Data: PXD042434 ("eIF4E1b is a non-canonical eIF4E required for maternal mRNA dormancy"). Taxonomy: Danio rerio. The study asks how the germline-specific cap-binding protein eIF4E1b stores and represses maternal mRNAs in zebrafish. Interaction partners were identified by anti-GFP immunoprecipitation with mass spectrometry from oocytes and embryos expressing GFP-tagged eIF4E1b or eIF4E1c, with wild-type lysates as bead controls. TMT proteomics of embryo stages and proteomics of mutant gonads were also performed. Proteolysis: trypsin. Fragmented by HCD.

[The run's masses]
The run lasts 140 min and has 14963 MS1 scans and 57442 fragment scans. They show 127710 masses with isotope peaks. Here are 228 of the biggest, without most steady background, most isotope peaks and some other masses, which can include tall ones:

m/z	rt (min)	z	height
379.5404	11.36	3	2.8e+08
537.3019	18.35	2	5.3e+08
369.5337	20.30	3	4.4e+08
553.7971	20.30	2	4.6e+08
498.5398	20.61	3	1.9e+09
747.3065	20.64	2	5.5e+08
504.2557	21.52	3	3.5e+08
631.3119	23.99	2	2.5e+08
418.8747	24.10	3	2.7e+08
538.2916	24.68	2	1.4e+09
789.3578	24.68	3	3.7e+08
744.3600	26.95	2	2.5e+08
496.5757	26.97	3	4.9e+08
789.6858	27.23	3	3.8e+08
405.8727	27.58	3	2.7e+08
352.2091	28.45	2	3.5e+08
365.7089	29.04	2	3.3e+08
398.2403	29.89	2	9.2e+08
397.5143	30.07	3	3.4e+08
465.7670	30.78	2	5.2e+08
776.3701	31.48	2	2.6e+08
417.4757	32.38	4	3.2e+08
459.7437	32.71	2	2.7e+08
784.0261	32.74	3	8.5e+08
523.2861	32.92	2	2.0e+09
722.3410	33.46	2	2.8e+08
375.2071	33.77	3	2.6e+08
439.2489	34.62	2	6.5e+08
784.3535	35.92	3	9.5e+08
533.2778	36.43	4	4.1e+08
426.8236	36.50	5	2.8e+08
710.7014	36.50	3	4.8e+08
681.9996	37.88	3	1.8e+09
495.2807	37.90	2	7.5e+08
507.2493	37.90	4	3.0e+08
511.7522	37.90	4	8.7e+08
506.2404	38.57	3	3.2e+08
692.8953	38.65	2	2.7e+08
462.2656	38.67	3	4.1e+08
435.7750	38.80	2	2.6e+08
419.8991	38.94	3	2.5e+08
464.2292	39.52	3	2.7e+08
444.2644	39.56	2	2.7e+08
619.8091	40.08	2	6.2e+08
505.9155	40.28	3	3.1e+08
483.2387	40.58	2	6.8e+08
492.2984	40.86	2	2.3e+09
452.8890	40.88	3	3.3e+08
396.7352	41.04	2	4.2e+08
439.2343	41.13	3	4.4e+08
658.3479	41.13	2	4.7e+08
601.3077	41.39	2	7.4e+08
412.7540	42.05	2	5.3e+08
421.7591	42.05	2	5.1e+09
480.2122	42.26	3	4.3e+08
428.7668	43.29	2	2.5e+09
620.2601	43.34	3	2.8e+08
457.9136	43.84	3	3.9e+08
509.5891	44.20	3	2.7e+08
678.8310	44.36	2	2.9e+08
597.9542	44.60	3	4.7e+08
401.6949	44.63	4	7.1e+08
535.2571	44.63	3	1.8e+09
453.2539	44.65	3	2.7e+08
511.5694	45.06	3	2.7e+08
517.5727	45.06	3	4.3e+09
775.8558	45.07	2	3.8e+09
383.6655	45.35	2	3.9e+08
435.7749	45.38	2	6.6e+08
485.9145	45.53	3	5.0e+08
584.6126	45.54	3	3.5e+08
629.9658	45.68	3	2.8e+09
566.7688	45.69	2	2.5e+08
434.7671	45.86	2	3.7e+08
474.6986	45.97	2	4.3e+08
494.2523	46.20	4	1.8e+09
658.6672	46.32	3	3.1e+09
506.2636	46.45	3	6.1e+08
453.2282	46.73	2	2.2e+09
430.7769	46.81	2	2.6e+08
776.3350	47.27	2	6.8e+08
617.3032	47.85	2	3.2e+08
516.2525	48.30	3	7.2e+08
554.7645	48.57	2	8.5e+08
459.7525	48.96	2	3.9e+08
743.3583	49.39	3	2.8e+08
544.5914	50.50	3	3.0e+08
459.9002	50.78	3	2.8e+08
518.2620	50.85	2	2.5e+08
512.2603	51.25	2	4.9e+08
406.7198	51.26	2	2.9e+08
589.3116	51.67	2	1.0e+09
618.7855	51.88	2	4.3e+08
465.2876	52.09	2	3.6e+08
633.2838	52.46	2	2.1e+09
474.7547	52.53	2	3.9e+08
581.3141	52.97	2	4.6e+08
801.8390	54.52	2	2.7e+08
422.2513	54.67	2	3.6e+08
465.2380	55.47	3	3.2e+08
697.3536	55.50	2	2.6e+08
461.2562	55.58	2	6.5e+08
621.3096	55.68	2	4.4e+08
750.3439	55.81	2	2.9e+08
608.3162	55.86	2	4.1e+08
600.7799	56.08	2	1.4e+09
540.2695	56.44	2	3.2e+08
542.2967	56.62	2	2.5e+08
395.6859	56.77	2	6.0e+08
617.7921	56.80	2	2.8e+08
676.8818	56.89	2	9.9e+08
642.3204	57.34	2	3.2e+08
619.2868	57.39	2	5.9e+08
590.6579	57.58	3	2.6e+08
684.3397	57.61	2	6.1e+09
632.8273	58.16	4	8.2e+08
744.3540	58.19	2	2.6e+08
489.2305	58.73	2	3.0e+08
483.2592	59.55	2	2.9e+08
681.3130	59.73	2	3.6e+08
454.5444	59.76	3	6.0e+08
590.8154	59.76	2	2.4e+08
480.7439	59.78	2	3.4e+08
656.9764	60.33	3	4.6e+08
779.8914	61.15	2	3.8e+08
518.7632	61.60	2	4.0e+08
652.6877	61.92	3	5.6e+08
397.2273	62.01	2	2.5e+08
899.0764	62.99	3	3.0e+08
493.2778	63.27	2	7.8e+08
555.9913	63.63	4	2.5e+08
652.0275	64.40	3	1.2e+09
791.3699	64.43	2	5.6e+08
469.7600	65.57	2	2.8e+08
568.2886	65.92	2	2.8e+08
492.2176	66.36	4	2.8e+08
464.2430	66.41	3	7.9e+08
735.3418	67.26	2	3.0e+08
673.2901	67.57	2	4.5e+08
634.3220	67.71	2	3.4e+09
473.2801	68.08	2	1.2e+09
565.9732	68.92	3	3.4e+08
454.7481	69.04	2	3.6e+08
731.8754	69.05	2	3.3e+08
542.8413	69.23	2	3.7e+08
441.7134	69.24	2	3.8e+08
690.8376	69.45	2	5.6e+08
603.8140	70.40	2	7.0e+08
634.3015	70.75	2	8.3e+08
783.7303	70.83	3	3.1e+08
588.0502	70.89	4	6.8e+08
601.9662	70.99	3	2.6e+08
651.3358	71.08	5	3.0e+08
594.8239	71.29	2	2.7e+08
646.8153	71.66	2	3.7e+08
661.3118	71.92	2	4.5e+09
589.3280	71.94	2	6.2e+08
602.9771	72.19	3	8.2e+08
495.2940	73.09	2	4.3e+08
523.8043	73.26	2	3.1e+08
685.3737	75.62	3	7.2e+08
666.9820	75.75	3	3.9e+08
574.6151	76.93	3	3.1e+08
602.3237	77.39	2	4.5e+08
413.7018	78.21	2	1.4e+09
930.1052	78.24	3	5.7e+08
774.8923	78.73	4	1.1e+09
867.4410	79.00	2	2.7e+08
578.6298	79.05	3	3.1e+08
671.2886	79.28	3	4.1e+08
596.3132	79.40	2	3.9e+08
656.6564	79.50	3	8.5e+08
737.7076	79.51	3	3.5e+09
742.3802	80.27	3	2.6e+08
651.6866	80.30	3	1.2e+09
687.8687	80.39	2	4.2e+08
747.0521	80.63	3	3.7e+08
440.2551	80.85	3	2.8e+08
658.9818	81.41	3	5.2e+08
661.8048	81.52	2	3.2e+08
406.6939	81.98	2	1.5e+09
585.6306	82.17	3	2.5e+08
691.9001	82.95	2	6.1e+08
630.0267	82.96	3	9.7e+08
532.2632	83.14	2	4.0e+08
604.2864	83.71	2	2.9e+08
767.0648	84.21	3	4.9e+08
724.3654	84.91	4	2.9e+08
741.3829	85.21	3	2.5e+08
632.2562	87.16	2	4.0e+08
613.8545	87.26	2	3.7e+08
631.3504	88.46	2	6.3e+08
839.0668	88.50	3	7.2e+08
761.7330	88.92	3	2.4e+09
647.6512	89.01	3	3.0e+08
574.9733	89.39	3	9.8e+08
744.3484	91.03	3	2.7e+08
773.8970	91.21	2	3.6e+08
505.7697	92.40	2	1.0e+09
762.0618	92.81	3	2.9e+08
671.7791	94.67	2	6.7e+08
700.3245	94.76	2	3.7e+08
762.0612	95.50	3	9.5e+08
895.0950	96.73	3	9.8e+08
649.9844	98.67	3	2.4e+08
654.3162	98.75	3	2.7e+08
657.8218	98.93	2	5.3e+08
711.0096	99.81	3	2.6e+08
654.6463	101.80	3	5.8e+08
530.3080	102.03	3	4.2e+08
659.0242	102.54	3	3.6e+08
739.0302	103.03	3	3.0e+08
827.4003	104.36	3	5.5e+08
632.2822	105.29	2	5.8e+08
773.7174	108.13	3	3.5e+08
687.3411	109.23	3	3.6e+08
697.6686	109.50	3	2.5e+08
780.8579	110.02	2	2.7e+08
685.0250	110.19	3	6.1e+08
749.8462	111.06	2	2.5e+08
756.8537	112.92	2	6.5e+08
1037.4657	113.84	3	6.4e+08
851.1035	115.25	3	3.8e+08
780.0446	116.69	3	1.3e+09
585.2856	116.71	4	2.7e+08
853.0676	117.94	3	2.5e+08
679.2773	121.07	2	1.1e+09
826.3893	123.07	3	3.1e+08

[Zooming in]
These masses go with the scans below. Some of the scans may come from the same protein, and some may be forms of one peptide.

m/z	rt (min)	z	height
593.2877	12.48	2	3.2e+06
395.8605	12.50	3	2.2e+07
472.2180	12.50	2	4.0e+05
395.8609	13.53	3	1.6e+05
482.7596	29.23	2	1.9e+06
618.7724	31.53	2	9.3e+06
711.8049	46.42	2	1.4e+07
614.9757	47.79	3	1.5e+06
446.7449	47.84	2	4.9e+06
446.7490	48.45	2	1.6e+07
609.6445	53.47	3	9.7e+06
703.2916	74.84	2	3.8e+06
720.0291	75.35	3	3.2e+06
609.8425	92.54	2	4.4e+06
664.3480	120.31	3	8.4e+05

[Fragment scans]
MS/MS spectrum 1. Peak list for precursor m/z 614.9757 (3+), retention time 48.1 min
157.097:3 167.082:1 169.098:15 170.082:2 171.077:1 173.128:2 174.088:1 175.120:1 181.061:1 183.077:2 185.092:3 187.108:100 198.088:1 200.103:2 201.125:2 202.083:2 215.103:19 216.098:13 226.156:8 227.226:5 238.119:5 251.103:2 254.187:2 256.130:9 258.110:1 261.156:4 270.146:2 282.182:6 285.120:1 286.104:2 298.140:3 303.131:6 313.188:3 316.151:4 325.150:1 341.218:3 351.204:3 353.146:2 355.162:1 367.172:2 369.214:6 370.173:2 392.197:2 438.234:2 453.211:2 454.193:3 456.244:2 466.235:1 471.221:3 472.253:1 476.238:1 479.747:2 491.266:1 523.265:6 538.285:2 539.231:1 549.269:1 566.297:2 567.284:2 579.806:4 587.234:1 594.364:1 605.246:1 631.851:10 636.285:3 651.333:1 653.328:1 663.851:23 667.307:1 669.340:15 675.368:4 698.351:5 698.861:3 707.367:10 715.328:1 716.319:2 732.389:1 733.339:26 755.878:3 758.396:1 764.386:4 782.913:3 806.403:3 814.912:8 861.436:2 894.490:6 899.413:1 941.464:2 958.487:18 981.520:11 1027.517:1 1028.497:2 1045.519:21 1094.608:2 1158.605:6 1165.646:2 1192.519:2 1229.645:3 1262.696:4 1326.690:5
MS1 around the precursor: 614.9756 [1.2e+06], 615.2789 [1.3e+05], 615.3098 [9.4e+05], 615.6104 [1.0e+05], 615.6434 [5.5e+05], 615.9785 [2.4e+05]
Sequence: DVTNSPAISPKPPM(ox)MNK
Confidence: 0.85
Could also be: DVTNSPAISPKPPMM(ox)NK, probability 0.10
Protein: Uncharacterized protein LOC553299 (im:7160392, F1QY25)
Assignments under the best match: 157.097 int. SP-CO | 167.082 int. SP-H2O | 169.098 int. PA | 173.128 int. VT-CO | 174.088 int. NS-CO | 185.092 int. SP | 187.108 a2 | 198.088 int. TN-H2O | 201.125 int. VT | 202.083 int. NS | 215.103 b2 | 216.098 int. TN | 226.156 int. PK | 238.119 int. SPA-H2O | 256.130 int. SPA | 261.156 y2 | 282.182 int. PAI | 285.120 int. TNS-H2O | 298.140 b3-H2O | 303.131 int. TNS | 313.188 int. SPK | 316.151 b3 | 367.172 y6(2+) | 369.214 int. SPAI | 370.173 int. NSPA | 392.197 y3 | 479.747 y8(2+) | 491.266 y9-CH4SO(2+) | 523.265 y9(2+) | 539.231 y4 | 579.806 y10(2+) | 587.234 int. PPM(ox)MN | 594.364 int. PAISPK | 631.851 y12-CH4SO(2+) | 636.285 y5 | 663.851 y12(2+) | 667.307 b7-H2O | 669.340 y6-CH4SO | 675.368 y13-CH4SO(2+) | 707.367 y13(2+) | 716.319 y6-NH3 | 732.389 y14-CH4SO(2+) | 733.339 y6 | 755.878 y14-NH3(2+) | 764.386 y14(2+) | 782.913 y15-CH4SO(2+) | 806.403 y15-NH3(2+) | 814.912 y15(2+) | 861.436 y7 | 894.490 y8-CH4SO | 941.464 y8-NH3 | 958.487 y8 | 981.520 y9-CH4SO | 1027.517 y9-H2O | 1028.497 y9-NH3 | 1045.519 y9 | 1094.608 y10-CH4SO | 1158.605 y10 | 1165.646 y11-CH4SO | 1229.645 y11 | 1262.696 y12-CH4SO | 1326.690 y12

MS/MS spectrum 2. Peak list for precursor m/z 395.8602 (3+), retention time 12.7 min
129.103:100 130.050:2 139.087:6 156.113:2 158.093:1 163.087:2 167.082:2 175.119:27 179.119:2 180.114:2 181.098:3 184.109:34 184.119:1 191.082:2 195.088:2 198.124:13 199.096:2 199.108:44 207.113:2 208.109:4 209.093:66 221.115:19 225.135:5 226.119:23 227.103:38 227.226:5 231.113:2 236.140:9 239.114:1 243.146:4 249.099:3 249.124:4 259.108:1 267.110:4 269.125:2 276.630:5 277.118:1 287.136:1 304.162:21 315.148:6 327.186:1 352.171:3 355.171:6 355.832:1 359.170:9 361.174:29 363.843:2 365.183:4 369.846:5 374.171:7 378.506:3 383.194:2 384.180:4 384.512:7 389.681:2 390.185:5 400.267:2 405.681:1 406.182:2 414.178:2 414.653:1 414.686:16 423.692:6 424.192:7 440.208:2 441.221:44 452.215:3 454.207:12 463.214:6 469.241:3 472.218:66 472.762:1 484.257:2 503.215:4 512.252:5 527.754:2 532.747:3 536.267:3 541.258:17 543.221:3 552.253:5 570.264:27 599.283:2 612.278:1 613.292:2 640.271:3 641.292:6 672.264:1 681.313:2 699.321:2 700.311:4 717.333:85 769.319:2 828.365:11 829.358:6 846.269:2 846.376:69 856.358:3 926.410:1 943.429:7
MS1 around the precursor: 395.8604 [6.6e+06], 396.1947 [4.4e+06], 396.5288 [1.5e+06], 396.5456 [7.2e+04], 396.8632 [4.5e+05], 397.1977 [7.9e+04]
Sequence: NKPEFEHER
Confidence: 0.99
Protein: Uncharacterized protein LOC553299 (im:7160392, F1QY25)
Assignments: 158.093 y1-NH3 | 175.119 y1 | 199.108 int. PE-CO | 209.093 int. PE-H2O | 221.115 y3(2+) | 225.135 b2-H2O | 226.119 b2-NH3 | 227.103 int. PE | 239.114 int. EH-CO | 243.146 b2 | 249.099 int. EH-H2O | 249.124 int. EF-CO | 259.108 int. EF-H2O | 267.110 int. EH | 276.630 y4-H2O(2+) | 277.118 int. EF | 287.136 y2-NH3 | 304.162 y2 | 315.148 y7(3+) | 359.170 y5(2+) | 374.171 int. PEF | 390.185 precursor-NH3(3+) | 414.178 int. FEH | 414.686 y6-H2O(2+) | 423.692 y6(2+) | 424.192 y3-NH3 | 441.221 y3 | 452.215 b4-NH3 | 463.214 y7-H2O(2+) | 469.241 b4 | 472.218 y7(2+) | 503.215 int. PEFE | 527.754 y8-NH3(2+) | 536.267 y8(2+) | 543.221 int. EFEH | 552.253 y4-H2O | 570.264 y4 | 599.283 b5-NH3 | 640.271 int. PEFEH | 699.321 y5-H2O | 700.311 y5-NH3 | 717.333 y5 | 769.319 int. PEFEHE | 828.365 y6-H2O | 846.376 y6 | 926.410 y7-NH3 | 943.429 y7

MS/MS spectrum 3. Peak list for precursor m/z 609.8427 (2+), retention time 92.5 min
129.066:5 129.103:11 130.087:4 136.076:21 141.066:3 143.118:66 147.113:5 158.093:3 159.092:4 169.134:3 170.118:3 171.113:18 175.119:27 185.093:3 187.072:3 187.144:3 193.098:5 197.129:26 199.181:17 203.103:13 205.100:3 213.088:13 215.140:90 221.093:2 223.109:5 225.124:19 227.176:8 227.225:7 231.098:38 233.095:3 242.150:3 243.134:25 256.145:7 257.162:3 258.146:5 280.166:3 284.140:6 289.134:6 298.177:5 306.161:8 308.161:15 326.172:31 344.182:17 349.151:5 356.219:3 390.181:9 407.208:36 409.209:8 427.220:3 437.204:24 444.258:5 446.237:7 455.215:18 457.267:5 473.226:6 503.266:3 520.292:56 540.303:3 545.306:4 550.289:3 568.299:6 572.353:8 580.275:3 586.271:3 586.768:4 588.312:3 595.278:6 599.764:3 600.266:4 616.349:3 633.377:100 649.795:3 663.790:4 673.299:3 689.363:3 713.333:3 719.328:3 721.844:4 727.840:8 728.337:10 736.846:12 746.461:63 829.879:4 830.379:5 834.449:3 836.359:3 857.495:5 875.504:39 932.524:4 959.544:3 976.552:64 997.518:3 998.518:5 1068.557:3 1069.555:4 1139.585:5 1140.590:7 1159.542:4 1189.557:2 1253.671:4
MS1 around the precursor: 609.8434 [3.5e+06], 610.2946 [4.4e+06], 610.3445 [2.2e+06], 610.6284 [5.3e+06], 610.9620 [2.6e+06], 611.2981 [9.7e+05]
Sequence: ELTEILITMR
Confidence: 0.99
Protein: Uncharacterized protein LOC553299 (im:7160392, F1QY25)
Assignments: 158.093 y1-NH3 | 175.119 y1 | 203.103 int. TE-CO | 205.100 int. TM-CO | 213.088 int. TE-H2O | 215.140 a2 | 225.124 b2-H2O | 231.098 int. TE | 233.095 int. TM | 243.134 b2 | 289.134 y2-NH3 | 306.161 y2 | 326.172 b3-H2O | 344.182 b3 | 356.219 int. EIL | 390.181 y3-NH3 | 407.208 y3 | 455.215 b4-H2O | 457.267 int. LTEI | 473.226 b4 | 503.266 y4-NH3 | 520.292 y4 | 568.299 b5-H2O | 616.349 y5-NH3 | 633.377 y5 | 746.461 y6 | 857.495 y7-H2O | 875.504 y7 | 976.552 y8
Likely interfering peptide: LLGYQLAAYFDKPTAR/3 at m/z 609.67, with 227.176 b2 | 444.258 y4 | 572.353 y5 | 834.449 y7 | 997.518 y8 | 1139.585 y10

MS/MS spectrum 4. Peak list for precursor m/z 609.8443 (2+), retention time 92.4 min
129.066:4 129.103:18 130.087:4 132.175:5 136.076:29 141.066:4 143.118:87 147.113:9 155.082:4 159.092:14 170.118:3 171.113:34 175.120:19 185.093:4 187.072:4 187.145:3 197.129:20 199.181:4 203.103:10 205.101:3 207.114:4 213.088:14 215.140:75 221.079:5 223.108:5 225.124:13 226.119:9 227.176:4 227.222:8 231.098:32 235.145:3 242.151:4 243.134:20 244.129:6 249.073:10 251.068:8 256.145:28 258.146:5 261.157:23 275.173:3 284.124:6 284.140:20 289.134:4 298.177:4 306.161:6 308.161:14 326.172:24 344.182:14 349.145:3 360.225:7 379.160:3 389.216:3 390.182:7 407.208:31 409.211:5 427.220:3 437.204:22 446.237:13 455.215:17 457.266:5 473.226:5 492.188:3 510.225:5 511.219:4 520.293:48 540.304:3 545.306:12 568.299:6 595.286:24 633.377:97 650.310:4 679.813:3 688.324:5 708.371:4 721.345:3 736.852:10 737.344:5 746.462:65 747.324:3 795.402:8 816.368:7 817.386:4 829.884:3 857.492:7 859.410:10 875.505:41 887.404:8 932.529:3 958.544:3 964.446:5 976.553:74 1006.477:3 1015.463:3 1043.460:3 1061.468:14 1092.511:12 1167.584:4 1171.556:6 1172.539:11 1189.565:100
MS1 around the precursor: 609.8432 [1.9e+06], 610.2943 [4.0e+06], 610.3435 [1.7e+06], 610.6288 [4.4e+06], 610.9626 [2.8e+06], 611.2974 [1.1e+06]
The same precursor as scan 3 and at about the same time. The peaks in common include scan 3's y1, y2, y3, y4, y5, y6, y7 and y8.
Sequence: ELTEILITMR
Confidence: 0.99
Protein: Uncharacterized protein LOC553299 (im:7160392, F1QY25)
Assignments: 175.120 y1 | 199.181 int. IL-CO | 203.103 int. TE-CO | 213.088 int. TE-H2O | 215.140 a2 | 225.124 b2-H2O | 227.176 int. IL | 231.098 int. TE | 243.134 b2 | 289.134 y2-NH3 | 306.161 y2 | 326.172 b3-H2O | 344.182 b3 | 390.182 y3-NH3 | 407.208 y3 | 455.215 b4-H2O | 457.266 int. LTEI | 473.226 b4 | 520.293 y4 | 568.299 b5-H2O | 633.377 y5 | 746.462 y6 | 857.492 y7-H2O | 875.505 y7 | 958.544 y8-H2O | 976.553 y8

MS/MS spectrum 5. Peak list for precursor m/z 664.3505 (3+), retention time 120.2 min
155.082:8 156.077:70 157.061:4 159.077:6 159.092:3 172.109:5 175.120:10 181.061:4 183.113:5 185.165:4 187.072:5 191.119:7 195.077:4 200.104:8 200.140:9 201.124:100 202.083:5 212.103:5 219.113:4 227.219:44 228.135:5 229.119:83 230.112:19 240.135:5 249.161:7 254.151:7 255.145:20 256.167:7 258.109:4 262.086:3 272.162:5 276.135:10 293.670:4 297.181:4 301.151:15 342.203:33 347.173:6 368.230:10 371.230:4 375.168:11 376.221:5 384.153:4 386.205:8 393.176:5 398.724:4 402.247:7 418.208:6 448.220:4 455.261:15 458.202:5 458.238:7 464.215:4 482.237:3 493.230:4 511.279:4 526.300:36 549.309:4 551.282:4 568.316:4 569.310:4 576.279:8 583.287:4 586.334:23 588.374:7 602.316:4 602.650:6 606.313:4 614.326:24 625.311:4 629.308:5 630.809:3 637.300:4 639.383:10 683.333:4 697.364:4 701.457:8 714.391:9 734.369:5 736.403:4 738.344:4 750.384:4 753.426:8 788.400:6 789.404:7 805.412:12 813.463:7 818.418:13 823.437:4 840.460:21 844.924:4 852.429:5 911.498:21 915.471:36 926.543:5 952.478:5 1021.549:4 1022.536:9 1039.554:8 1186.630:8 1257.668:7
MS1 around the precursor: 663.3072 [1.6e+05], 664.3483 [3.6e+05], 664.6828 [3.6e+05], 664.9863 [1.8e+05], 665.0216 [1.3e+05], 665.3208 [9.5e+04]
Sequence: DLLYTQAFQASNIASLVH
Confidence: 0.99
Protein: Uncharacterized protein LOC553299 (im:7160392, F1QY25)
Assignments: 156.077 y1 | 159.077 int. AS | 172.109 int. QA-CO | 191.119 int. AF-CO | 200.104 int. QA | 201.124 a2 | 202.083 int. SN | 212.103 int. TQ-H2O | 219.113 int. AF | 228.135 y4(2+) | 229.119 b2 | 230.112 int. TQ | 254.151 int. IAS-H2O | 255.145 y2 | 272.162 int. IAS | 276.135 int. FQ | 301.151 int. TQA | 342.203 b3 | 347.173 int. QAF | 368.230 y3 | 371.230 int. ASLV | 375.168 int. YTQ-H2O | 386.205 int. ASNI | 393.176 int. YTQ | 418.208 int. AFQA | 448.220 int. TQAF | 455.261 y4 | 464.215 int. YTQA | 511.279 y10-H2O(2+) | 526.300 y5 | 606.313 b5 | 639.383 y6 | 734.369 b6 | 736.403 y7-NH3 | 753.426 y7 | 805.412 b7 | 823.437 y8-NH3 | 840.460 y8 | 911.498 y9 | 952.478 b8 | 1021.549 y10-H2O | 1022.536 y10-NH3 | 1039.554 y10 | 1186.630 y11 | 1257.668 y12

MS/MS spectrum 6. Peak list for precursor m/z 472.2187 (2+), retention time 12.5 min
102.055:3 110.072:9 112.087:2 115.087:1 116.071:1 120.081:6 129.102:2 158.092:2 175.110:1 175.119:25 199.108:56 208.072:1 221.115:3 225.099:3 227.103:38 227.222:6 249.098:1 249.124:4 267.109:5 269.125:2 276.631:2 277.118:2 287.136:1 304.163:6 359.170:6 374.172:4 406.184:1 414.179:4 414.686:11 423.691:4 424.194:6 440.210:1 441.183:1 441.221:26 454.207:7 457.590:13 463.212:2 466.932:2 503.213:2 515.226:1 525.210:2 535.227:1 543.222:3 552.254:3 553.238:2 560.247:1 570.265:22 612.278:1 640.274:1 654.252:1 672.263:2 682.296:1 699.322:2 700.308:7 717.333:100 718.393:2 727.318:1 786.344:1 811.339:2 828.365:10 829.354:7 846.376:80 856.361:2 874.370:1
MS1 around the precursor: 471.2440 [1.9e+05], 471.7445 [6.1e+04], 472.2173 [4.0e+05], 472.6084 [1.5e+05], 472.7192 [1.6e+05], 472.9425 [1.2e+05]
Relative to scan 2, this peptide measures about 242.14 Da lighter. Recurring here: scan 2's y1, y2, y3, y4, y5, y5(2+), y6 and y6(2+). Moved by the same mass: scan 2's b4 to 227.103 (b2 here).
Sequence: PEFEHER
Confidence: 0.99
Protein: Uncharacterized protein LOC553299 (im:7160392, F1QY25)
Assignments: 102.055 imm. E | 110.072 imm. H | 112.087 imm. R-NH3 | 120.081 imm. F | 158.092 y1-NH3 | 175.119 y1 | 199.108 a2 | 227.103 b2 | 249.098 int. EH-H2O | 249.124 int. EF-CO | 267.109 int. EH | 276.631 y4-H2O(2+) | 277.118 int. EF | 287.136 y2-NH3 | 304.163 y2 | 359.170 y5(2+) | 374.172 b3 | 414.179 int. FEH | 414.686 y6-H2O(2+) | 423.691 y6(2+) | 424.194 y3-NH3 | 441.221 y3 | 463.212 precursor-H2O(2+) | 503.213 b4 | 543.222 int. EFEH | 552.254 y4-H2O | 553.238 y4-NH3 | 570.265 y4 | 612.278 a5 | 640.274 b5 | 699.322 y5-H2O | 700.308 y5-NH3 | 717.333 y5 | 828.365 y6-H2O | 829.354 y6-NH3 | 846.376 y6

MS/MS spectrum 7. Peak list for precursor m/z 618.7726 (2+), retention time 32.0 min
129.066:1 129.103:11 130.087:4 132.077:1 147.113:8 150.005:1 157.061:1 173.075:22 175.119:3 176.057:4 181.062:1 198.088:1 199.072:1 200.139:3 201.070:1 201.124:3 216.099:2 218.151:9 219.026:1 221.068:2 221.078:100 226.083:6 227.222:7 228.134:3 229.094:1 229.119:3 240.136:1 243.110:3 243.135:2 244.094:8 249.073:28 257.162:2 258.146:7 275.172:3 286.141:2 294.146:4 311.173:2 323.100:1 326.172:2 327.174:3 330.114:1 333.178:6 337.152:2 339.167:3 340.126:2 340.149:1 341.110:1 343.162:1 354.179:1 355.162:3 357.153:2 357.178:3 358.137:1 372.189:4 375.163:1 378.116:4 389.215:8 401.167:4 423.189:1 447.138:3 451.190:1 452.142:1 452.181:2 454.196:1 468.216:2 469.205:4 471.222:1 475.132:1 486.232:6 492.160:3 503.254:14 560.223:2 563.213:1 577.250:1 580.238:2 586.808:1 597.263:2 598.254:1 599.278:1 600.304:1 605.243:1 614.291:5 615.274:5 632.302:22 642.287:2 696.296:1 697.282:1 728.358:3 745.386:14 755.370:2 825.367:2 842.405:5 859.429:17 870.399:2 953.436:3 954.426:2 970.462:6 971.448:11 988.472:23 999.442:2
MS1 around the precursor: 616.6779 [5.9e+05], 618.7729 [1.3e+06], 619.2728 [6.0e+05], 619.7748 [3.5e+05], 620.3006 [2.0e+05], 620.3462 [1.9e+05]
Sequence: C[+45.9877]VENLENNQK
Confidence: 0.90
Protein: Uncharacterized protein LOC553299 (im:7160392, F1QY25)
Assignments: 129.103 y1-H2O | 130.087 y1-NH3 | 147.113 y1 | 200.139 int. NL-CO | 201.124 int. VE-CO | 216.099 int. EN-CO | 221.078 a2 | 226.083 int. EN-H2O | 228.134 int. NL | 229.094 int. NN | 229.119 int. VE | 243.110 int. NQ | 243.135 int. LE | 244.094 int. EN | 249.073 b2 | 257.162 y2-H2O | 258.146 y2-NH3 | 275.172 y2 | 339.167 int. ENL-H2O | 340.126 int. ENN-H2O | 343.162 int. VEN | 357.153 int. NNQ | 357.178 int. ENL | 358.137 int. ENN | 372.189 y3-NH3 | 378.116 b3 | 389.215 y3 | 471.222 int. NLEN | 475.132 b4-NH3 | 486.232 y4-NH3 | 492.160 b4 | 503.254 y4 | 577.250 a5 | 605.243 b5 | 614.291 y5-H2O | 615.274 y5-NH3 | 632.302 y5 | 728.358 y6-NH3 | 745.386 y6 | 842.405 y7-NH3 | 859.429 y7 | 970.462 y8-H2O | 971.448 y8-NH3 | 988.472 y8

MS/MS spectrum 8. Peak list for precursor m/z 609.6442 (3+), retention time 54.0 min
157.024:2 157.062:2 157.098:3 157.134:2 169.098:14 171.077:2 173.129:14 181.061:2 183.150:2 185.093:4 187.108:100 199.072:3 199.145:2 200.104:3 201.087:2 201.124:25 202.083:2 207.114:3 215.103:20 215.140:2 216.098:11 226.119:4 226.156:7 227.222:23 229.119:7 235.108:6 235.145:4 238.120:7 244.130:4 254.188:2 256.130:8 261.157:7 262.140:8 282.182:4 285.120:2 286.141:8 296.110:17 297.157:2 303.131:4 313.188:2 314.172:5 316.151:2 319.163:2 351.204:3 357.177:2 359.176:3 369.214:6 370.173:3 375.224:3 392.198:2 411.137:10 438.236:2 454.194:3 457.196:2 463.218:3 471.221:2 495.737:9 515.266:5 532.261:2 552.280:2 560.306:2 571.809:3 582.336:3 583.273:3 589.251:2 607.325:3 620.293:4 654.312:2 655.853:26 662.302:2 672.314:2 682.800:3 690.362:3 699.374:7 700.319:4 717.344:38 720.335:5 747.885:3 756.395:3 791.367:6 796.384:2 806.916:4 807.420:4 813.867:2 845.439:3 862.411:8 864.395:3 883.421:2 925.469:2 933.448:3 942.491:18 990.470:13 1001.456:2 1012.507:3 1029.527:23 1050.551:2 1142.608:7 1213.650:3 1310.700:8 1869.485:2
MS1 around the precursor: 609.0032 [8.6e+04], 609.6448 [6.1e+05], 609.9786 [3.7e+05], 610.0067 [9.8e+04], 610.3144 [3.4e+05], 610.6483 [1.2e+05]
Relative to scan 1, the neutral mass is about 15.99 Da lighter. Shared peaks include scan 1's b2, b3, y2 and y3. Moved by the same mass, divided by the ion's charge: scan 1's y5 to 620.293, y6 to 717.344, y6(2+) to 359.176, y7 to 845.439, y8 to 942.491.
Sequence: DVTNSPAISPKPPMMNK
Confidence: 0.99
Protein: Uncharacterized protein LOC553299 (im:7160392, F1QY25)
Assignments: 157.098 int. SP-CO | 169.098 int. PA | 173.129 int. VT-CO | 185.093 int. SP | 187.108 a2 | 201.124 int. VT | 202.083 int. NS | 215.103 b2 | 216.098 int. TN | 226.156 int. PK | 238.120 int. SPA-H2O | 244.130 y2-NH3 | 256.130 int. SPA | 261.157 y2 | 282.182 int. PAI | 285.120 int. TNS-H2O | 303.131 int. TNS | 313.188 int. SPK | 316.151 b3 | 359.176 y6(2+) | 369.214 int. SPAI | 370.173 int. NSPA | 392.198 y3 | 457.196 int. PPMM | 515.266 y9(2+) | 571.809 y10(2+) | 607.325 y11(2+) | 620.293 y5 | 655.853 y12(2+) | 690.362 y13-H2O(2+) | 699.374 y13(2+) | 700.319 y6-NH3 | 717.344 y6 | 747.885 y14-NH3(2+) | 756.395 y14(2+) | 806.916 y15(2+) | 807.420 y15(2+)+i | 845.439 y7 | 925.469 y8-NH3 | 942.491 y8 | 1012.507 y9-NH3 | 1029.527 y9 | 1142.608 y10 | 1213.650 y11 | 1310.700 y12

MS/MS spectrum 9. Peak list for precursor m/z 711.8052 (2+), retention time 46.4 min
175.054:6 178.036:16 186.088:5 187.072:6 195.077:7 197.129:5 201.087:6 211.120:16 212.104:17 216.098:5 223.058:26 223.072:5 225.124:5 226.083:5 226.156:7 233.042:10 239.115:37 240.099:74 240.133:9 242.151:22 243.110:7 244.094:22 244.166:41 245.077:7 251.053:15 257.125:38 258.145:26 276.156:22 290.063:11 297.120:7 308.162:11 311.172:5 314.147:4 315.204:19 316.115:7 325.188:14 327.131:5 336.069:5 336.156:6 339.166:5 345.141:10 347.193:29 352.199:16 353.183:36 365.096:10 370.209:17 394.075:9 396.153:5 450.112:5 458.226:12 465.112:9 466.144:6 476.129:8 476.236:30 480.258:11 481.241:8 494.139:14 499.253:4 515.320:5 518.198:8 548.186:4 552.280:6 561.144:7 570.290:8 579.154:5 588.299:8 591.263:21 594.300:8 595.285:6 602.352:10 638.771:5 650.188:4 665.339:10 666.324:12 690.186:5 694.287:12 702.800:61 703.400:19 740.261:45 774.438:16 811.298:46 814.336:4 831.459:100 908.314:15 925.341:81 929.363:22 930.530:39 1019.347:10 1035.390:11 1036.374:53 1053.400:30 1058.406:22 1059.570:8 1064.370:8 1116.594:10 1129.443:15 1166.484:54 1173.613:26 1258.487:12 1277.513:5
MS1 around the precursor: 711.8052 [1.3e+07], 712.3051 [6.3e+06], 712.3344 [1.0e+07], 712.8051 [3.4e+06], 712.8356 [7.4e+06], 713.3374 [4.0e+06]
Sequence: QQLQNAC[+45.9877]DEAEK
Confidence: 0.90
Protein: Uncharacterized protein LOC553299 (im:7160392, F1QY25)
Assignments: 186.088 int. NA | 201.087 int. EA | 239.115 b2-H2O | 240.099 b2-NH3 | 242.151 int. QL | 243.110 int. QN | 245.077 int. DE | 257.125 b2 | 258.145 y2-H2O | 276.156 y2 | 314.147 int. QNA | 316.115 int. DEA | 336.069 int. AC[+45.9877]D | 347.193 y3 | 352.199 b3-H2O | 353.183 b3-NH3 | 370.209 b3 | 394.075 int. C[+45.9877]DE | 450.112 int. NAC[+45.9877]D | 458.226 y4-H2O | 465.112 int. AC[+45.9877]DE | 476.236 y4 | 480.258 b4-H2O | 481.241 b4-NH3 | 518.198 y9-H2O(2+) | 591.263 y5 | 594.300 b5-H2O | 595.285 b5-NH3 | 638.771 y11-H2O(2+) | 665.339 b6-H2O | 666.324 b6-NH3 | 702.800 precursor-H2O(2+) | 740.261 y6 | 811.298 y7 | 814.336 b7-H2O | 908.314 y8-NH3 | 925.341 y8 | 929.363 b8-H2O | 1035.390 y9-H2O | 1036.374 y9-NH3 | 1053.400 y9 | 1058.406 b9-H2O | 1129.443 b10-H2O | 1166.484 y10 | 1258.487 b11-H2O | 1277.513 y11-NH3

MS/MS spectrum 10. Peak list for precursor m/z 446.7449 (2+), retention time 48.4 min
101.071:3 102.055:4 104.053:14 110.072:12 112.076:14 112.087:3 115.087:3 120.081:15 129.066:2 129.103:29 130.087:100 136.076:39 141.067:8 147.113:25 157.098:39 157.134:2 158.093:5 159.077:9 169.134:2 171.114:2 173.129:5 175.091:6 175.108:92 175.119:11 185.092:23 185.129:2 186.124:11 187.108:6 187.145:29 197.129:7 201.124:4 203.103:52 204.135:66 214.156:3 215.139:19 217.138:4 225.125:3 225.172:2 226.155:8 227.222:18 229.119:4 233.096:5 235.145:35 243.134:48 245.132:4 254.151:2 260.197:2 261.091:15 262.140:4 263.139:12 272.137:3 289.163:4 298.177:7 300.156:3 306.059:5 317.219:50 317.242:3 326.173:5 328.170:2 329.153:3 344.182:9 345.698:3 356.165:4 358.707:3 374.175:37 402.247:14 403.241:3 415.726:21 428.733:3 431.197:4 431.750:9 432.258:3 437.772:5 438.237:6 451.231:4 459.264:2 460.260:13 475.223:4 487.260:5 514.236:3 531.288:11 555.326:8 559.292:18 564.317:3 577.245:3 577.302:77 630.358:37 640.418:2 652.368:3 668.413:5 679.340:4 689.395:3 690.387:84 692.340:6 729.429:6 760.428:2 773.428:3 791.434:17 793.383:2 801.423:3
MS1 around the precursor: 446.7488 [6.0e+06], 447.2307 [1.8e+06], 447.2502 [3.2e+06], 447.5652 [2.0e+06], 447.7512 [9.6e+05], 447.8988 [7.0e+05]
Sequence: TTIEMLGK
Confidence: 0.99
Protein: Uncharacterized protein LOC553299 (im:7160392, F1QY25)
Assignments: 102.055 imm. E | 104.053 imm. M | 129.103 y1-H2O | 130.087 y1-NH3 | 147.113 y1 | 171.114 int. LG | 175.108 a2 | 185.092 b2-H2O | 186.124 y2-H2O | 187.108 y2-NH3 | 187.145 int. TI-CO | 197.129 int. TI-H2O | 203.103 b2 | 204.135 y2 | 215.139 int. TI | 217.138 int. ML-CO | 225.125 int. IE-H2O | 233.096 int. EM-CO | 243.134 int. IE | 245.132 int. ML | 261.091 int. EM | 298.177 b3-H2O | 317.219 y3 | 326.173 int. TIE-H2O | 344.182 int. TIE | 345.698 y6(2+) | 356.165 int. IEM-H2O | 374.175 int. IEM | 431.197 int. EMLG | 438.237 precursor-NH3(2+) | 475.223 int. TIEM | 487.260 int. IEML | 559.292 y5-H2O | 577.302 y5 | 690.387 y6 | 773.428 y7-H2O | 791.434 y7

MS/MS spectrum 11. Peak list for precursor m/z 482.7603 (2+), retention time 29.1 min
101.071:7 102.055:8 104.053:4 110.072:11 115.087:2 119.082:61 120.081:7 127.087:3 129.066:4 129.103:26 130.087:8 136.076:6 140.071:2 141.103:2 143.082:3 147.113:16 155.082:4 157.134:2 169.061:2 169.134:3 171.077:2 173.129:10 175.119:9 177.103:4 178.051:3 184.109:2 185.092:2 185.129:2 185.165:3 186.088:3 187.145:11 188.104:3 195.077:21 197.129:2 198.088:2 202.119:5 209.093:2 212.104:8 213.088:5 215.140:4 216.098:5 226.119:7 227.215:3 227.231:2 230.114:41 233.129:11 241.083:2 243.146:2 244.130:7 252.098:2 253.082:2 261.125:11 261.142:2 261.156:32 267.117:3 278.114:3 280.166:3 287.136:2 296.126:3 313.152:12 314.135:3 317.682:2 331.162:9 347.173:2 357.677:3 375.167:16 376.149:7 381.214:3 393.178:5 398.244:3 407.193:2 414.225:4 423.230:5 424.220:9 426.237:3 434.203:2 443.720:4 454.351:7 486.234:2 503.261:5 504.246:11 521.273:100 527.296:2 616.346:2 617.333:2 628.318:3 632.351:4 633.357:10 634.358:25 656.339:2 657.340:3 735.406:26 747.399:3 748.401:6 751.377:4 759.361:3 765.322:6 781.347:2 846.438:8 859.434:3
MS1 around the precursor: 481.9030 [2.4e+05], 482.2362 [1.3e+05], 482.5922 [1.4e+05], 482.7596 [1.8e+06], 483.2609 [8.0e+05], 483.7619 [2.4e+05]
Sequence: TQTLPYNK
Confidence: 0.99
Protein: Uncharacterized protein LOC553299 (im:7160392, F1QY25)
Assignments: 101.071 imm. Q | 129.103 y1-H2O | 130.087 y1-NH3 | 136.076 imm. Y | 147.113 y1 | 187.145 int. TL-CO | 197.129 int. TL-H2O | 202.119 a2 | 212.104 b2-H2O | 213.088 b2-NH3 | 215.140 int. TL | 230.114 b2 | 233.129 int. PY-CO | 243.146 y2-H2O | 244.130 y2-NH3 | 261.125 int. PY | 261.142 y4(2+) | 261.156 y2 | 278.114 int. YN | 313.152 b3-H2O | 314.135 b3-NH3 | 317.682 y5(2+) | 331.162 b3 | 375.167 int. PYN | 407.193 y3-NH3 | 423.230 y7-H2O(2+) | 424.220 y3 | 426.237 b4-H2O | 503.261 y4-H2O | 504.246 y4-NH3 | 521.273 y4 | 617.333 y5-NH3 | 634.358 y5 | 735.406 y6 | 846.438 y7-NH3

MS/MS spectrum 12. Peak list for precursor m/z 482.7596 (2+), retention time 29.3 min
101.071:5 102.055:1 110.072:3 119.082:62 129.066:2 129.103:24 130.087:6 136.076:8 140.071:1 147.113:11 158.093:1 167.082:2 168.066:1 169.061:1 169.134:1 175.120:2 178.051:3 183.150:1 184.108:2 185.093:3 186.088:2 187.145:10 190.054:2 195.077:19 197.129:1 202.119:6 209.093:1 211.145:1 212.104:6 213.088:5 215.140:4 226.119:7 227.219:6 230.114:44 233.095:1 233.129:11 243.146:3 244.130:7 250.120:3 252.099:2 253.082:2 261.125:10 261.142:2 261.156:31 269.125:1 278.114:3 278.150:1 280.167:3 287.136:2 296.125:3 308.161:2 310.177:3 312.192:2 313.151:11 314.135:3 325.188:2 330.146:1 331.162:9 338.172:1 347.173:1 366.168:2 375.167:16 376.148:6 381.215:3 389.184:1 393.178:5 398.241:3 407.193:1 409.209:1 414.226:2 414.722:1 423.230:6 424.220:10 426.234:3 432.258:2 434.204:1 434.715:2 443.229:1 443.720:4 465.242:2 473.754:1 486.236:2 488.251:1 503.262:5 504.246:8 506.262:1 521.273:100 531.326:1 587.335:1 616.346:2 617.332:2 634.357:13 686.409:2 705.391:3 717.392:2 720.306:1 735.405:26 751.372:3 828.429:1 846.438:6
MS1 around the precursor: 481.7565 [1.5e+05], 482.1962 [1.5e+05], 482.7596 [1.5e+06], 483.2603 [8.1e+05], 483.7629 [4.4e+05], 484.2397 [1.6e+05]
The same precursor as scan 11 and at about the same time. Shared peaks include scan 11's b3, y1, y2, y3, y4, y4(2+), y5 and y6.
Sequence: TQTLPYNK
Confidence: 0.99
Protein: Uncharacterized protein LOC553299 (im:7160392, F1QY25)
Assignments: 101.071 imm. Q | 129.103 y1-H2O | 130.087 y1-NH3 | 136.076 imm. Y | 147.113 y1 | 183.150 int. LP-CO | 187.145 int. TL-CO | 197.129 int. TL-H2O | 202.119 a2 | 211.145 int. LP | 212.104 b2-H2O | 213.088 b2-NH3 | 215.140 int. TL | 230.114 b2 | 233.129 int. PY-CO | 243.146 y2-H2O | 244.130 y2-NH3 | 250.120 int. YN-CO | 261.125 int. PY | 261.142 y4(2+) | 261.156 y2 | 278.114 int. YN | 312.192 int. TLP | 313.151 b3-H2O | 314.135 b3-NH3 | 331.162 b3 | 375.167 int. PYN | 407.193 y3-NH3 | 423.230 y7-H2O(2+) | 424.220 y3 | 426.234 b4-H2O | 473.754 precursor-H2O(2+) | 488.251 int. LPYN | 503.262 y4-H2O | 504.246 y4-NH3 | 521.273 y4 | 617.332 y5-NH3 | 634.357 y5 | 717.392 y6-H2O | 735.405 y6 | 846.438 y7-NH3

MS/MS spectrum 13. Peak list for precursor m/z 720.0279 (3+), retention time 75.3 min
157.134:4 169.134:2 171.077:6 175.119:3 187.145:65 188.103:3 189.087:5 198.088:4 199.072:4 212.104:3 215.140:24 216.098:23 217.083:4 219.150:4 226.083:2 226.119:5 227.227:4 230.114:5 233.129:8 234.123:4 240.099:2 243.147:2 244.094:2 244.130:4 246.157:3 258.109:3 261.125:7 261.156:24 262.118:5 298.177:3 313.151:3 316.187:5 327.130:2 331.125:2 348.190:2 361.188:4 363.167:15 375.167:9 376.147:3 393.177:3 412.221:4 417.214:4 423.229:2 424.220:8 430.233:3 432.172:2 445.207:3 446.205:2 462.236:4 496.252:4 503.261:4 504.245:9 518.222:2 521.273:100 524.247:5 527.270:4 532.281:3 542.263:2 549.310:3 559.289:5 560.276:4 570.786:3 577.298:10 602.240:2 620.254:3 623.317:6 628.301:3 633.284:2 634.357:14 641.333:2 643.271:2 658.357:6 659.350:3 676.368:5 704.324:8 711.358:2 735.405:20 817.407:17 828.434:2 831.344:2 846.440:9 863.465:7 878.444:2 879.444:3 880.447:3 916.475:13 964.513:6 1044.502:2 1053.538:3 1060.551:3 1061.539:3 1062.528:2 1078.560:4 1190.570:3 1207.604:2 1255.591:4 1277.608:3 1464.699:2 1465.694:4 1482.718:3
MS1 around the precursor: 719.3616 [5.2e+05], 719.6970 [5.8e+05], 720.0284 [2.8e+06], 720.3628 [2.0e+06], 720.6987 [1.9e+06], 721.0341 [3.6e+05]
Against scan 11, the neutral mass is about 1193.56 Da heavier. Shared peaks include scan 11's y2, y3, y4, y5 and y6.
Sequence: TLTNFVSTSENTQTLPYNK
Confidence: 0.99
Protein: Uncharacterized protein LOC553299 (im:7160392, F1QY25)
Assignments: 171.077 int. ST-H2O | 187.145 a2 | 188.103 int. TN-CO | 189.087 int. ST | 198.088 int. TN-H2O | 199.072 int. SE-H2O | 212.104 int. TQ-H2O | 215.140 b2 | 216.098 int. TN | 217.083 int. SE | 226.083 int. EN-H2O | 230.114 int. TQ | 233.129 int. PY-CO | 234.123 int. NF-CO | 243.147 y2-H2O | 244.094 int. EN | 244.130 y2-NH3 | 261.125 int. PY | 261.156 y2 | 262.118 int. NF | 298.177 b3-H2O | 316.187 b3 | 331.125 int. SEN | 361.188 int. NFV | 363.167 int. TNF | 375.167 int. PYN | 412.221 b4-H2O | 423.229 y7-H2O(2+) | 424.220 y3 | 430.233 b4 | 432.172 int. TSEN | 445.207 int. NTQT | 462.236 int. TNFV | 503.261 y4-H2O | 504.245 y4-NH3 | 521.273 y4 | 559.289 b5-H2O | 560.276 b5-NH3 | 577.298 b5 | 634.357 y5 | 658.357 b6-H2O | 676.368 b6 | 735.405 y6 | 846.440 b8-H2O | 863.465 y7 | 964.513 y8 | 1060.551 y9-H2O | 1078.560 y9 | 1190.570 y10-NH3 | 1207.604 y10 | 1277.608 b12-H2O | 1464.699 y13-H2O | 1465.694 y13-NH3 | 1482.718 y13

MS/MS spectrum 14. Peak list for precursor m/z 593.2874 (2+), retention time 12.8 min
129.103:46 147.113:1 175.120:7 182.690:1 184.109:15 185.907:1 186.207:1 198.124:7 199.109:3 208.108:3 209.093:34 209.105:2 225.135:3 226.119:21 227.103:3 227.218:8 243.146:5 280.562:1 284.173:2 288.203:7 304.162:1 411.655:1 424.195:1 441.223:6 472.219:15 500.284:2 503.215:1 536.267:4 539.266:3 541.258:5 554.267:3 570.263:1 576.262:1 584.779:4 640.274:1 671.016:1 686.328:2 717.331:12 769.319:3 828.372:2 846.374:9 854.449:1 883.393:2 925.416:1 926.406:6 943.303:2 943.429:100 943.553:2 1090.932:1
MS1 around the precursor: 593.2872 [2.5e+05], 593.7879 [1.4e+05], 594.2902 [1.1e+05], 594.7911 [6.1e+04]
The same neutral mass as scan 2, in a different charge state and at about the same time. The peaks in common include scan 2's y2, y3, y4, y5, y6, y7, y7(2+) and y8(2+).
Sequence: NKPEFEHER
Confidence: 0.99
Protein: Uncharacterized protein LOC553299 (im:7160392, F1QY25)
Assignments: 175.120 y1 | 199.109 int. PE-CO | 209.093 int. PE-H2O | 225.135 b2-H2O | 226.119 b2-NH3 | 227.103 int. PE | 243.146 b2 | 304.162 y2 | 424.195 y3-NH3 | 441.223 y3 | 472.219 y7(2+) | 503.215 int. PEFE | 536.267 y8(2+) | 570.263 y4 | 584.779 precursor-NH3(2+) | 640.274 int. PEFEH | 717.331 y5 | 769.319 int. PEFEHE | 828.372 y6-H2O | 846.374 y6 | 925.416 y7-H2O | 926.406 y7-NH3 | 943.429 y7

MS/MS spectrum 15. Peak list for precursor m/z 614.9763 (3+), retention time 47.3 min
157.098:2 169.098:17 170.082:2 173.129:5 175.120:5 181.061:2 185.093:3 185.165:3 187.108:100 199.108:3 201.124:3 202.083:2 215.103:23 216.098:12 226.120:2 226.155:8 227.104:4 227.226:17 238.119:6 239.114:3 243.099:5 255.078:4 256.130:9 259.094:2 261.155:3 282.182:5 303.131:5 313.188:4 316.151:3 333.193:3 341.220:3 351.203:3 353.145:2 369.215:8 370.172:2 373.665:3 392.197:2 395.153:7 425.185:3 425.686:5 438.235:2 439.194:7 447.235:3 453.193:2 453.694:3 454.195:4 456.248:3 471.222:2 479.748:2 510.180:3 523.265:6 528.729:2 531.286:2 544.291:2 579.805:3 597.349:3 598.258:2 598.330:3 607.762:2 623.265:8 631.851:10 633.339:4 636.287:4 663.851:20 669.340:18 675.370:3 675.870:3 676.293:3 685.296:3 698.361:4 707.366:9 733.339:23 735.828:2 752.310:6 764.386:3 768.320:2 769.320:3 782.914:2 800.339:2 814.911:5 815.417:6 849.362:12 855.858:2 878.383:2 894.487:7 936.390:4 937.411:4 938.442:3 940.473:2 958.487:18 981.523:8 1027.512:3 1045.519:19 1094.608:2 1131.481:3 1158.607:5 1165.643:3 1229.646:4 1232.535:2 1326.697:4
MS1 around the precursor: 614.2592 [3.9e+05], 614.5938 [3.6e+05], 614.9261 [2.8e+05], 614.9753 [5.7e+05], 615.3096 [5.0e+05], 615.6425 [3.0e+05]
The same precursor as scan 1. Shared peaks include scan 1's y10, y10(2+), y11, y12, y12(2+), y13(2+), y14(2+) and y15(2+).
Sequence: DVTNSPAISPKPPM(ox)MNK
Confidence: 0.85
Could also be: DVTNSPAISPKPPMM(ox)NK, probability 0.10
Protein: Uncharacterized protein LOC553299 (im:7160392, F1QY25)
Assignments under the best match: 157.098 int. SP-CO | 169.098 int. PA | 173.129 int. VT-CO | 185.093 int. SP | 187.108 a2 | 201.124 int. VT | 202.083 int. NS | 215.103 b2 | 216.098 int. TN | 226.155 int. PK | 238.119 int. SPA-H2O | 256.130 int. SPA | 261.155 y2 | 282.182 int. PAI | 303.131 int. TNS | 313.188 int. SPK | 316.151 b3 | 369.215 int. SPAI | 370.172 int. NSPA | 392.197 y3 | 479.748 y8(2+) | 523.265 y9(2+) | 579.805 y10(2+) | 631.851 y12-CH4SO(2+) | 636.287 y5 | 663.851 y12(2+) | 669.340 y6-CH4SO | 675.370 y13-CH4SO(2+) | 675.870 y13-CH4SO(2+)+i | 698.361 y13-H2O(2+) | 707.366 y13(2+) | 733.339 y6 | 764.386 y14(2+) | 782.914 y15-CH4SO(2+) | 814.911 y15(2+) | 815.417 y15(2+)+i | 894.487 y8-CH4SO | 958.487 y8 | 981.523 y9-CH4SO | 1027.512 y9-H2O | 1045.519 y9 | 1094.608 y10-CH4SO | 1158.607 y10 | 1165.643 y11-CH4SO | 1229.646 y11 | 1326.697 y12

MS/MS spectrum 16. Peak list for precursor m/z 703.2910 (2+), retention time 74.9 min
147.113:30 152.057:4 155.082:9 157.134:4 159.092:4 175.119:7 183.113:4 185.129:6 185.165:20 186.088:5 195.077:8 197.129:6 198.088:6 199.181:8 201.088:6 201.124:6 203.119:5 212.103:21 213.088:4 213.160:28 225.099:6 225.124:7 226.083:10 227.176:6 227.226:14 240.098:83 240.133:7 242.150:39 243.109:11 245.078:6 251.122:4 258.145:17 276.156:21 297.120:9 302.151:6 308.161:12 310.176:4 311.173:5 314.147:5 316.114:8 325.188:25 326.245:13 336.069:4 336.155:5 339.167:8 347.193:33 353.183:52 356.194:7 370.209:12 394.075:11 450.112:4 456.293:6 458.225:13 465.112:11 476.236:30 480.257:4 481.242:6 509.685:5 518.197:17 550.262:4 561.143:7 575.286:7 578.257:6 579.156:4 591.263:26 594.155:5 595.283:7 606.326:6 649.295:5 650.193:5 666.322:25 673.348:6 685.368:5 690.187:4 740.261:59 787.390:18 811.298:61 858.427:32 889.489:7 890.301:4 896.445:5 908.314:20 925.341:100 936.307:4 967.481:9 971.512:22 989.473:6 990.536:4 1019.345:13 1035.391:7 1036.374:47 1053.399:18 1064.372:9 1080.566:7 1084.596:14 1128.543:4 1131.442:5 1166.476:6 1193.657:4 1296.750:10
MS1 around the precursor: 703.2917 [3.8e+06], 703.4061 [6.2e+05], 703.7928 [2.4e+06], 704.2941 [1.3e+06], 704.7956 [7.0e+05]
Relative to scan 9, this peptide measures about 17.03 Da lighter. Recurring here: scan 9's y3, y4, y5, y6, y7, y8, y9 and y10. Shifted by that mass: that scan's b2 to 240.098, b3 to 353.183.
Sequence: [-17.0265]-QQLQNAC[+45.9877]DEAEK
Confidence: 0.90
Protein: Uncharacterized protein LOC553299 (im:7160392, F1QY25)
Assignments: 147.113 y1 | 186.088 int. NA | 201.088 int. EA | 212.103 a2 | 240.098 b2 | 242.150 int. QL | 243.109 int. QN | 245.078 int. DE | 258.145 y2-H2O | 276.156 y2 | 314.147 int. QNA | 316.114 int. DEA | 325.188 a3 | 336.069 int. AC[+45.9877]D | 336.155 b3-NH3 | 347.193 y3 | 353.183 b3 | 356.194 int. LQN | 370.209 int. QLQ | 394.075 int. C[+45.9877]DE | 450.112 int. NAC[+45.9877]D | 458.225 y4-H2O | 465.112 int. AC[+45.9877]DE | 476.236 y4 | 481.242 b4 | 518.197 y9-H2O(2+) | 578.257 b5-NH3 | 591.263 y5 | 595.283 b5 | 649.295 b6-NH3 | 666.322 b6 | 740.261 y6 | 811.298 y7 | 908.314 y8-NH3 | 925.341 y8 | 1035.391 y9-H2O | 1036.374 y9-NH3 | 1053.399 y9 | 1166.476 y10

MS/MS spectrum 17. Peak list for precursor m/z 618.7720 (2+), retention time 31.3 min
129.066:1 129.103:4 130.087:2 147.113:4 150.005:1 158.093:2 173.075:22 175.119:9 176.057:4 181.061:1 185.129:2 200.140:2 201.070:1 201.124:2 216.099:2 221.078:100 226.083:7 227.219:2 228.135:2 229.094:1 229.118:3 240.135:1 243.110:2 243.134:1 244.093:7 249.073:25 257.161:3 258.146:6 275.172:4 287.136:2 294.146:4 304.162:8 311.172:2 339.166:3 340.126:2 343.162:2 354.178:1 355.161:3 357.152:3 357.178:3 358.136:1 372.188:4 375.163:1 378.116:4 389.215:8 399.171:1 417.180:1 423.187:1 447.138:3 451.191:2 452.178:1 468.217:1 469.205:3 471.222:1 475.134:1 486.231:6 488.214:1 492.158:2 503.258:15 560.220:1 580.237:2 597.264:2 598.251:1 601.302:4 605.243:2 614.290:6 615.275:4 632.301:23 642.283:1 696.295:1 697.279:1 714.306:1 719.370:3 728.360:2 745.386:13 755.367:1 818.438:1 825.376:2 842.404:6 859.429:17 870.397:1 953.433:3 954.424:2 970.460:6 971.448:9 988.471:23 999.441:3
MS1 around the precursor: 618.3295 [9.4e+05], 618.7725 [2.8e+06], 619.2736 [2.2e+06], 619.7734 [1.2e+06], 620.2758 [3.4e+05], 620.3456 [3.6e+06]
The same precursor as scan 7. Recurring here: that scan's y1, y2, y3, y4, y5, y6, y7 and y8.
Sequence: C[+45.9877]VENLENNQK
Confidence: 0.90
Protein: Uncharacterized protein LOC553299 (im:7160392, F1QY25)
Assignments: 129.103 y1-H2O | 130.087 y1-NH3 | 147.113 y1 | 200.140 int. NL-CO | 201.124 int. VE-CO | 216.099 int. EN-CO | 221.078 a2 | 226.083 int. EN-H2O | 228.135 int. NL | 229.094 int. NN | 229.118 int. VE | 243.110 int. NQ | 243.134 int. LE | 244.093 int. EN | 249.073 b2 | 257.161 y2-H2O | 258.146 y2-NH3 | 275.172 y2 | 339.166 int. ENL-H2O | 340.126 int. ENN-H2O | 343.162 int. VEN | 357.152 int. NNQ | 357.178 int. ENL | 358.136 int. ENN | 372.188 y3-NH3 | 378.116 b3 | 389.215 y3 | 471.222 int. NLEN | 475.134 b4-NH3 | 486.231 y4-NH3 | 492.158 b4 | 503.258 y4 | 605.243 b5 | 614.290 y5-H2O | 615.275 y5-NH3 | 632.301 y5 | 728.360 y6-NH3 | 745.386 y6 | 842.404 y7-NH3 | 859.429 y7 | 970.460 y8-H2O | 971.448 y8-NH3 | 988.471 y8

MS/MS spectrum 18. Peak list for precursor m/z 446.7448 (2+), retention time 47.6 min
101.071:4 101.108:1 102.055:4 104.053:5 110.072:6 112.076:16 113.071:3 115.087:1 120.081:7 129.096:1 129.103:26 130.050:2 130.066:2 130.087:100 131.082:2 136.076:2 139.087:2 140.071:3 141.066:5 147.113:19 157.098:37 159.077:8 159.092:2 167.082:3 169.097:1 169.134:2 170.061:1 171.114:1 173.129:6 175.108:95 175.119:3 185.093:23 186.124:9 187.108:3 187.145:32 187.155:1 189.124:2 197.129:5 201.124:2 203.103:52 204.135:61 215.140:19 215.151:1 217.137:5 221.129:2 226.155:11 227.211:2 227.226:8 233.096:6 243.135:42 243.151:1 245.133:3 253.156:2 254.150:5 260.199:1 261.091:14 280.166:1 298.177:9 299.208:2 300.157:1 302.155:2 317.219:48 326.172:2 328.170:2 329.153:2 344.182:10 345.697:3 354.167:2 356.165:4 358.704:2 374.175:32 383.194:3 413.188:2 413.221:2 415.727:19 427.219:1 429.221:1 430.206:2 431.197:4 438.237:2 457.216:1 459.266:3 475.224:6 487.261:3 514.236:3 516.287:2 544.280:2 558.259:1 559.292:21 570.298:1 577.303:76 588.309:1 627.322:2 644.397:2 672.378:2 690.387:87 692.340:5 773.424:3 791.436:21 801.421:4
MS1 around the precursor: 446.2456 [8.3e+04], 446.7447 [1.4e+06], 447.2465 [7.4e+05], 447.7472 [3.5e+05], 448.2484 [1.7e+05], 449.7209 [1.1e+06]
The same precursor as scan 10. The peaks in common include scan 10's b2, y1, y2, y3, y5, y6, y6(2+) and y7.
Sequence: TTIEMLGK
Confidence: 0.99
Protein: Uncharacterized protein LOC553299 (im:7160392, F1QY25)
Assignments: 101.108 imm. K | 102.055 imm. E | 104.053 imm. M | 129.103 y1-H2O | 130.087 y1-NH3 | 147.113 y1 | 171.114 int. LG | 175.108 a2 | 185.093 b2-H2O | 186.124 y2-H2O | 187.108 y2-NH3 | 187.145 int. TI-CO | 197.129 int. TI-H2O | 203.103 b2 | 204.135 y2 | 215.140 int. TI | 217.137 int. ML-CO | 233.096 int. EM-CO | 243.135 int. IE | 245.133 int. ML | 261.091 int. EM | 298.177 b3-H2O | 299.208 y3-H2O | 302.155 int. MLG | 317.219 y3 | 326.172 int. TIE-H2O | 344.182 int. TIE | 345.697 y6(2+) | 356.165 int. IEM-H2O | 374.175 int. IEM | 427.219 b4-H2O | 431.197 int. EMLG | 438.237 precursor-NH3(2+) | 475.224 int. TIEM | 487.261 int. IEML | 558.259 b5-H2O | 559.292 y5-H2O | 577.303 y5 | 672.378 y6-H2O | 690.387 y6 | 773.424 y7-H2O | 791.436 y7

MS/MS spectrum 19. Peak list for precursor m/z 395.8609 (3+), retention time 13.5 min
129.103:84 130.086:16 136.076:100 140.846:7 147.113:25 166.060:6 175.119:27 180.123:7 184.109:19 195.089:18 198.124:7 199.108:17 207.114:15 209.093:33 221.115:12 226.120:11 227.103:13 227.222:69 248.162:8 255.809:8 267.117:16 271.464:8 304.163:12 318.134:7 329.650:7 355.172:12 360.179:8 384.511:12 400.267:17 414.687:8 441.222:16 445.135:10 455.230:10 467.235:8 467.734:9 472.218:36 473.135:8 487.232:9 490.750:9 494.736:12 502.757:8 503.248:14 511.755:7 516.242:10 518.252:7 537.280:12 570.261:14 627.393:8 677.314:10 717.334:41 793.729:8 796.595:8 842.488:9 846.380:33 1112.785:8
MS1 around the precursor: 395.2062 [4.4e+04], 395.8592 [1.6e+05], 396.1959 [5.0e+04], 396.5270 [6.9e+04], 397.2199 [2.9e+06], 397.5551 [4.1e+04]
The same neutral mass as scan 14, in a different charge state. Shared peaks include scan 14's y1, y2, y3, y4, y5, y6 and y7(2+).
Sequence: NKPEFEHER
Confidence: 0.99
Protein: Uncharacterized protein LOC553299 (im:7160392, F1QY25)
Assignments: 175.119 y1 | 221.115 y3(2+) | 226.120 b2-NH3 | 304.163 y2 | 414.687 y6-H2O(2+) | 441.222 y3 | 472.218 y7(2+) | 570.261 y4 | 717.334 y5 | 846.380 y6

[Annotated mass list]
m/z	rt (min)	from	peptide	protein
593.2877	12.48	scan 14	NKPEFEHER	Uncharacterized protein LOC553299 (F1QY25)
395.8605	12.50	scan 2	NKPEFEHER	Uncharacterized protein LOC553299 (F1QY25)
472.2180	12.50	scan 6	PEFEHER	Uncharacterized protein LOC553299 (F1QY25)
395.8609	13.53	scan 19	NKPEFEHER	Uncharacterized protein LOC553299 (F1QY25)
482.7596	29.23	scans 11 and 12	TQTLPYNK	Uncharacterized protein LOC553299 (F1QY25)
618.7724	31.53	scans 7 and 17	C[+45.9877]VENLENNQK	Uncharacterized protein LOC553299 (F1QY25)
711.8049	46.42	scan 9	QQLQNAC[+45.9877]DEAEK	Uncharacterized protein LOC553299 (F1QY25)
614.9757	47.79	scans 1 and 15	DVTNSPAISPKPPM(ox)MNK (site uncertain)	Uncharacterized protein LOC553299 (F1QY25)
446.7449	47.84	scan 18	TTIEMLGK	Uncharacterized protein LOC553299 (F1QY25)
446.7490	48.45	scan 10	TTIEMLGK	Uncharacterized protein LOC553299 (F1QY25)
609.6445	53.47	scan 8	DVTNSPAISPKPPMMNK	Uncharacterized protein LOC553299 (F1QY25)
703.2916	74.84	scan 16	[-17.0265]-QQLQNAC[+45.9877]DEAEK	Uncharacterized protein LOC553299 (F1QY25)
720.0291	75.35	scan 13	TLTNFVSTSENTQTLPYNK	Uncharacterized protein LOC553299 (F1QY25)
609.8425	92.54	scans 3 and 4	ELTEILITMR	Uncharacterized protein LOC553299 (F1QY25)
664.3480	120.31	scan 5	DLLYTQAFQASNIASLVH	Uncharacterized protein LOC553299 (F1QY25)

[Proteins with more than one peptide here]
- Scans 1, 2, 3, 4, 5, 6, 7, 8, 9, 10, 11, 12, 13, 14, 15, 16, 17, 18 and 19: 10 peptides of Uncharacterized protein LOC553299 (im:7160392, F1QY25). These scans cover residues 415-431, 470-489, 500-507, 540-558, 564-581 and 611-631 of its 692 residues.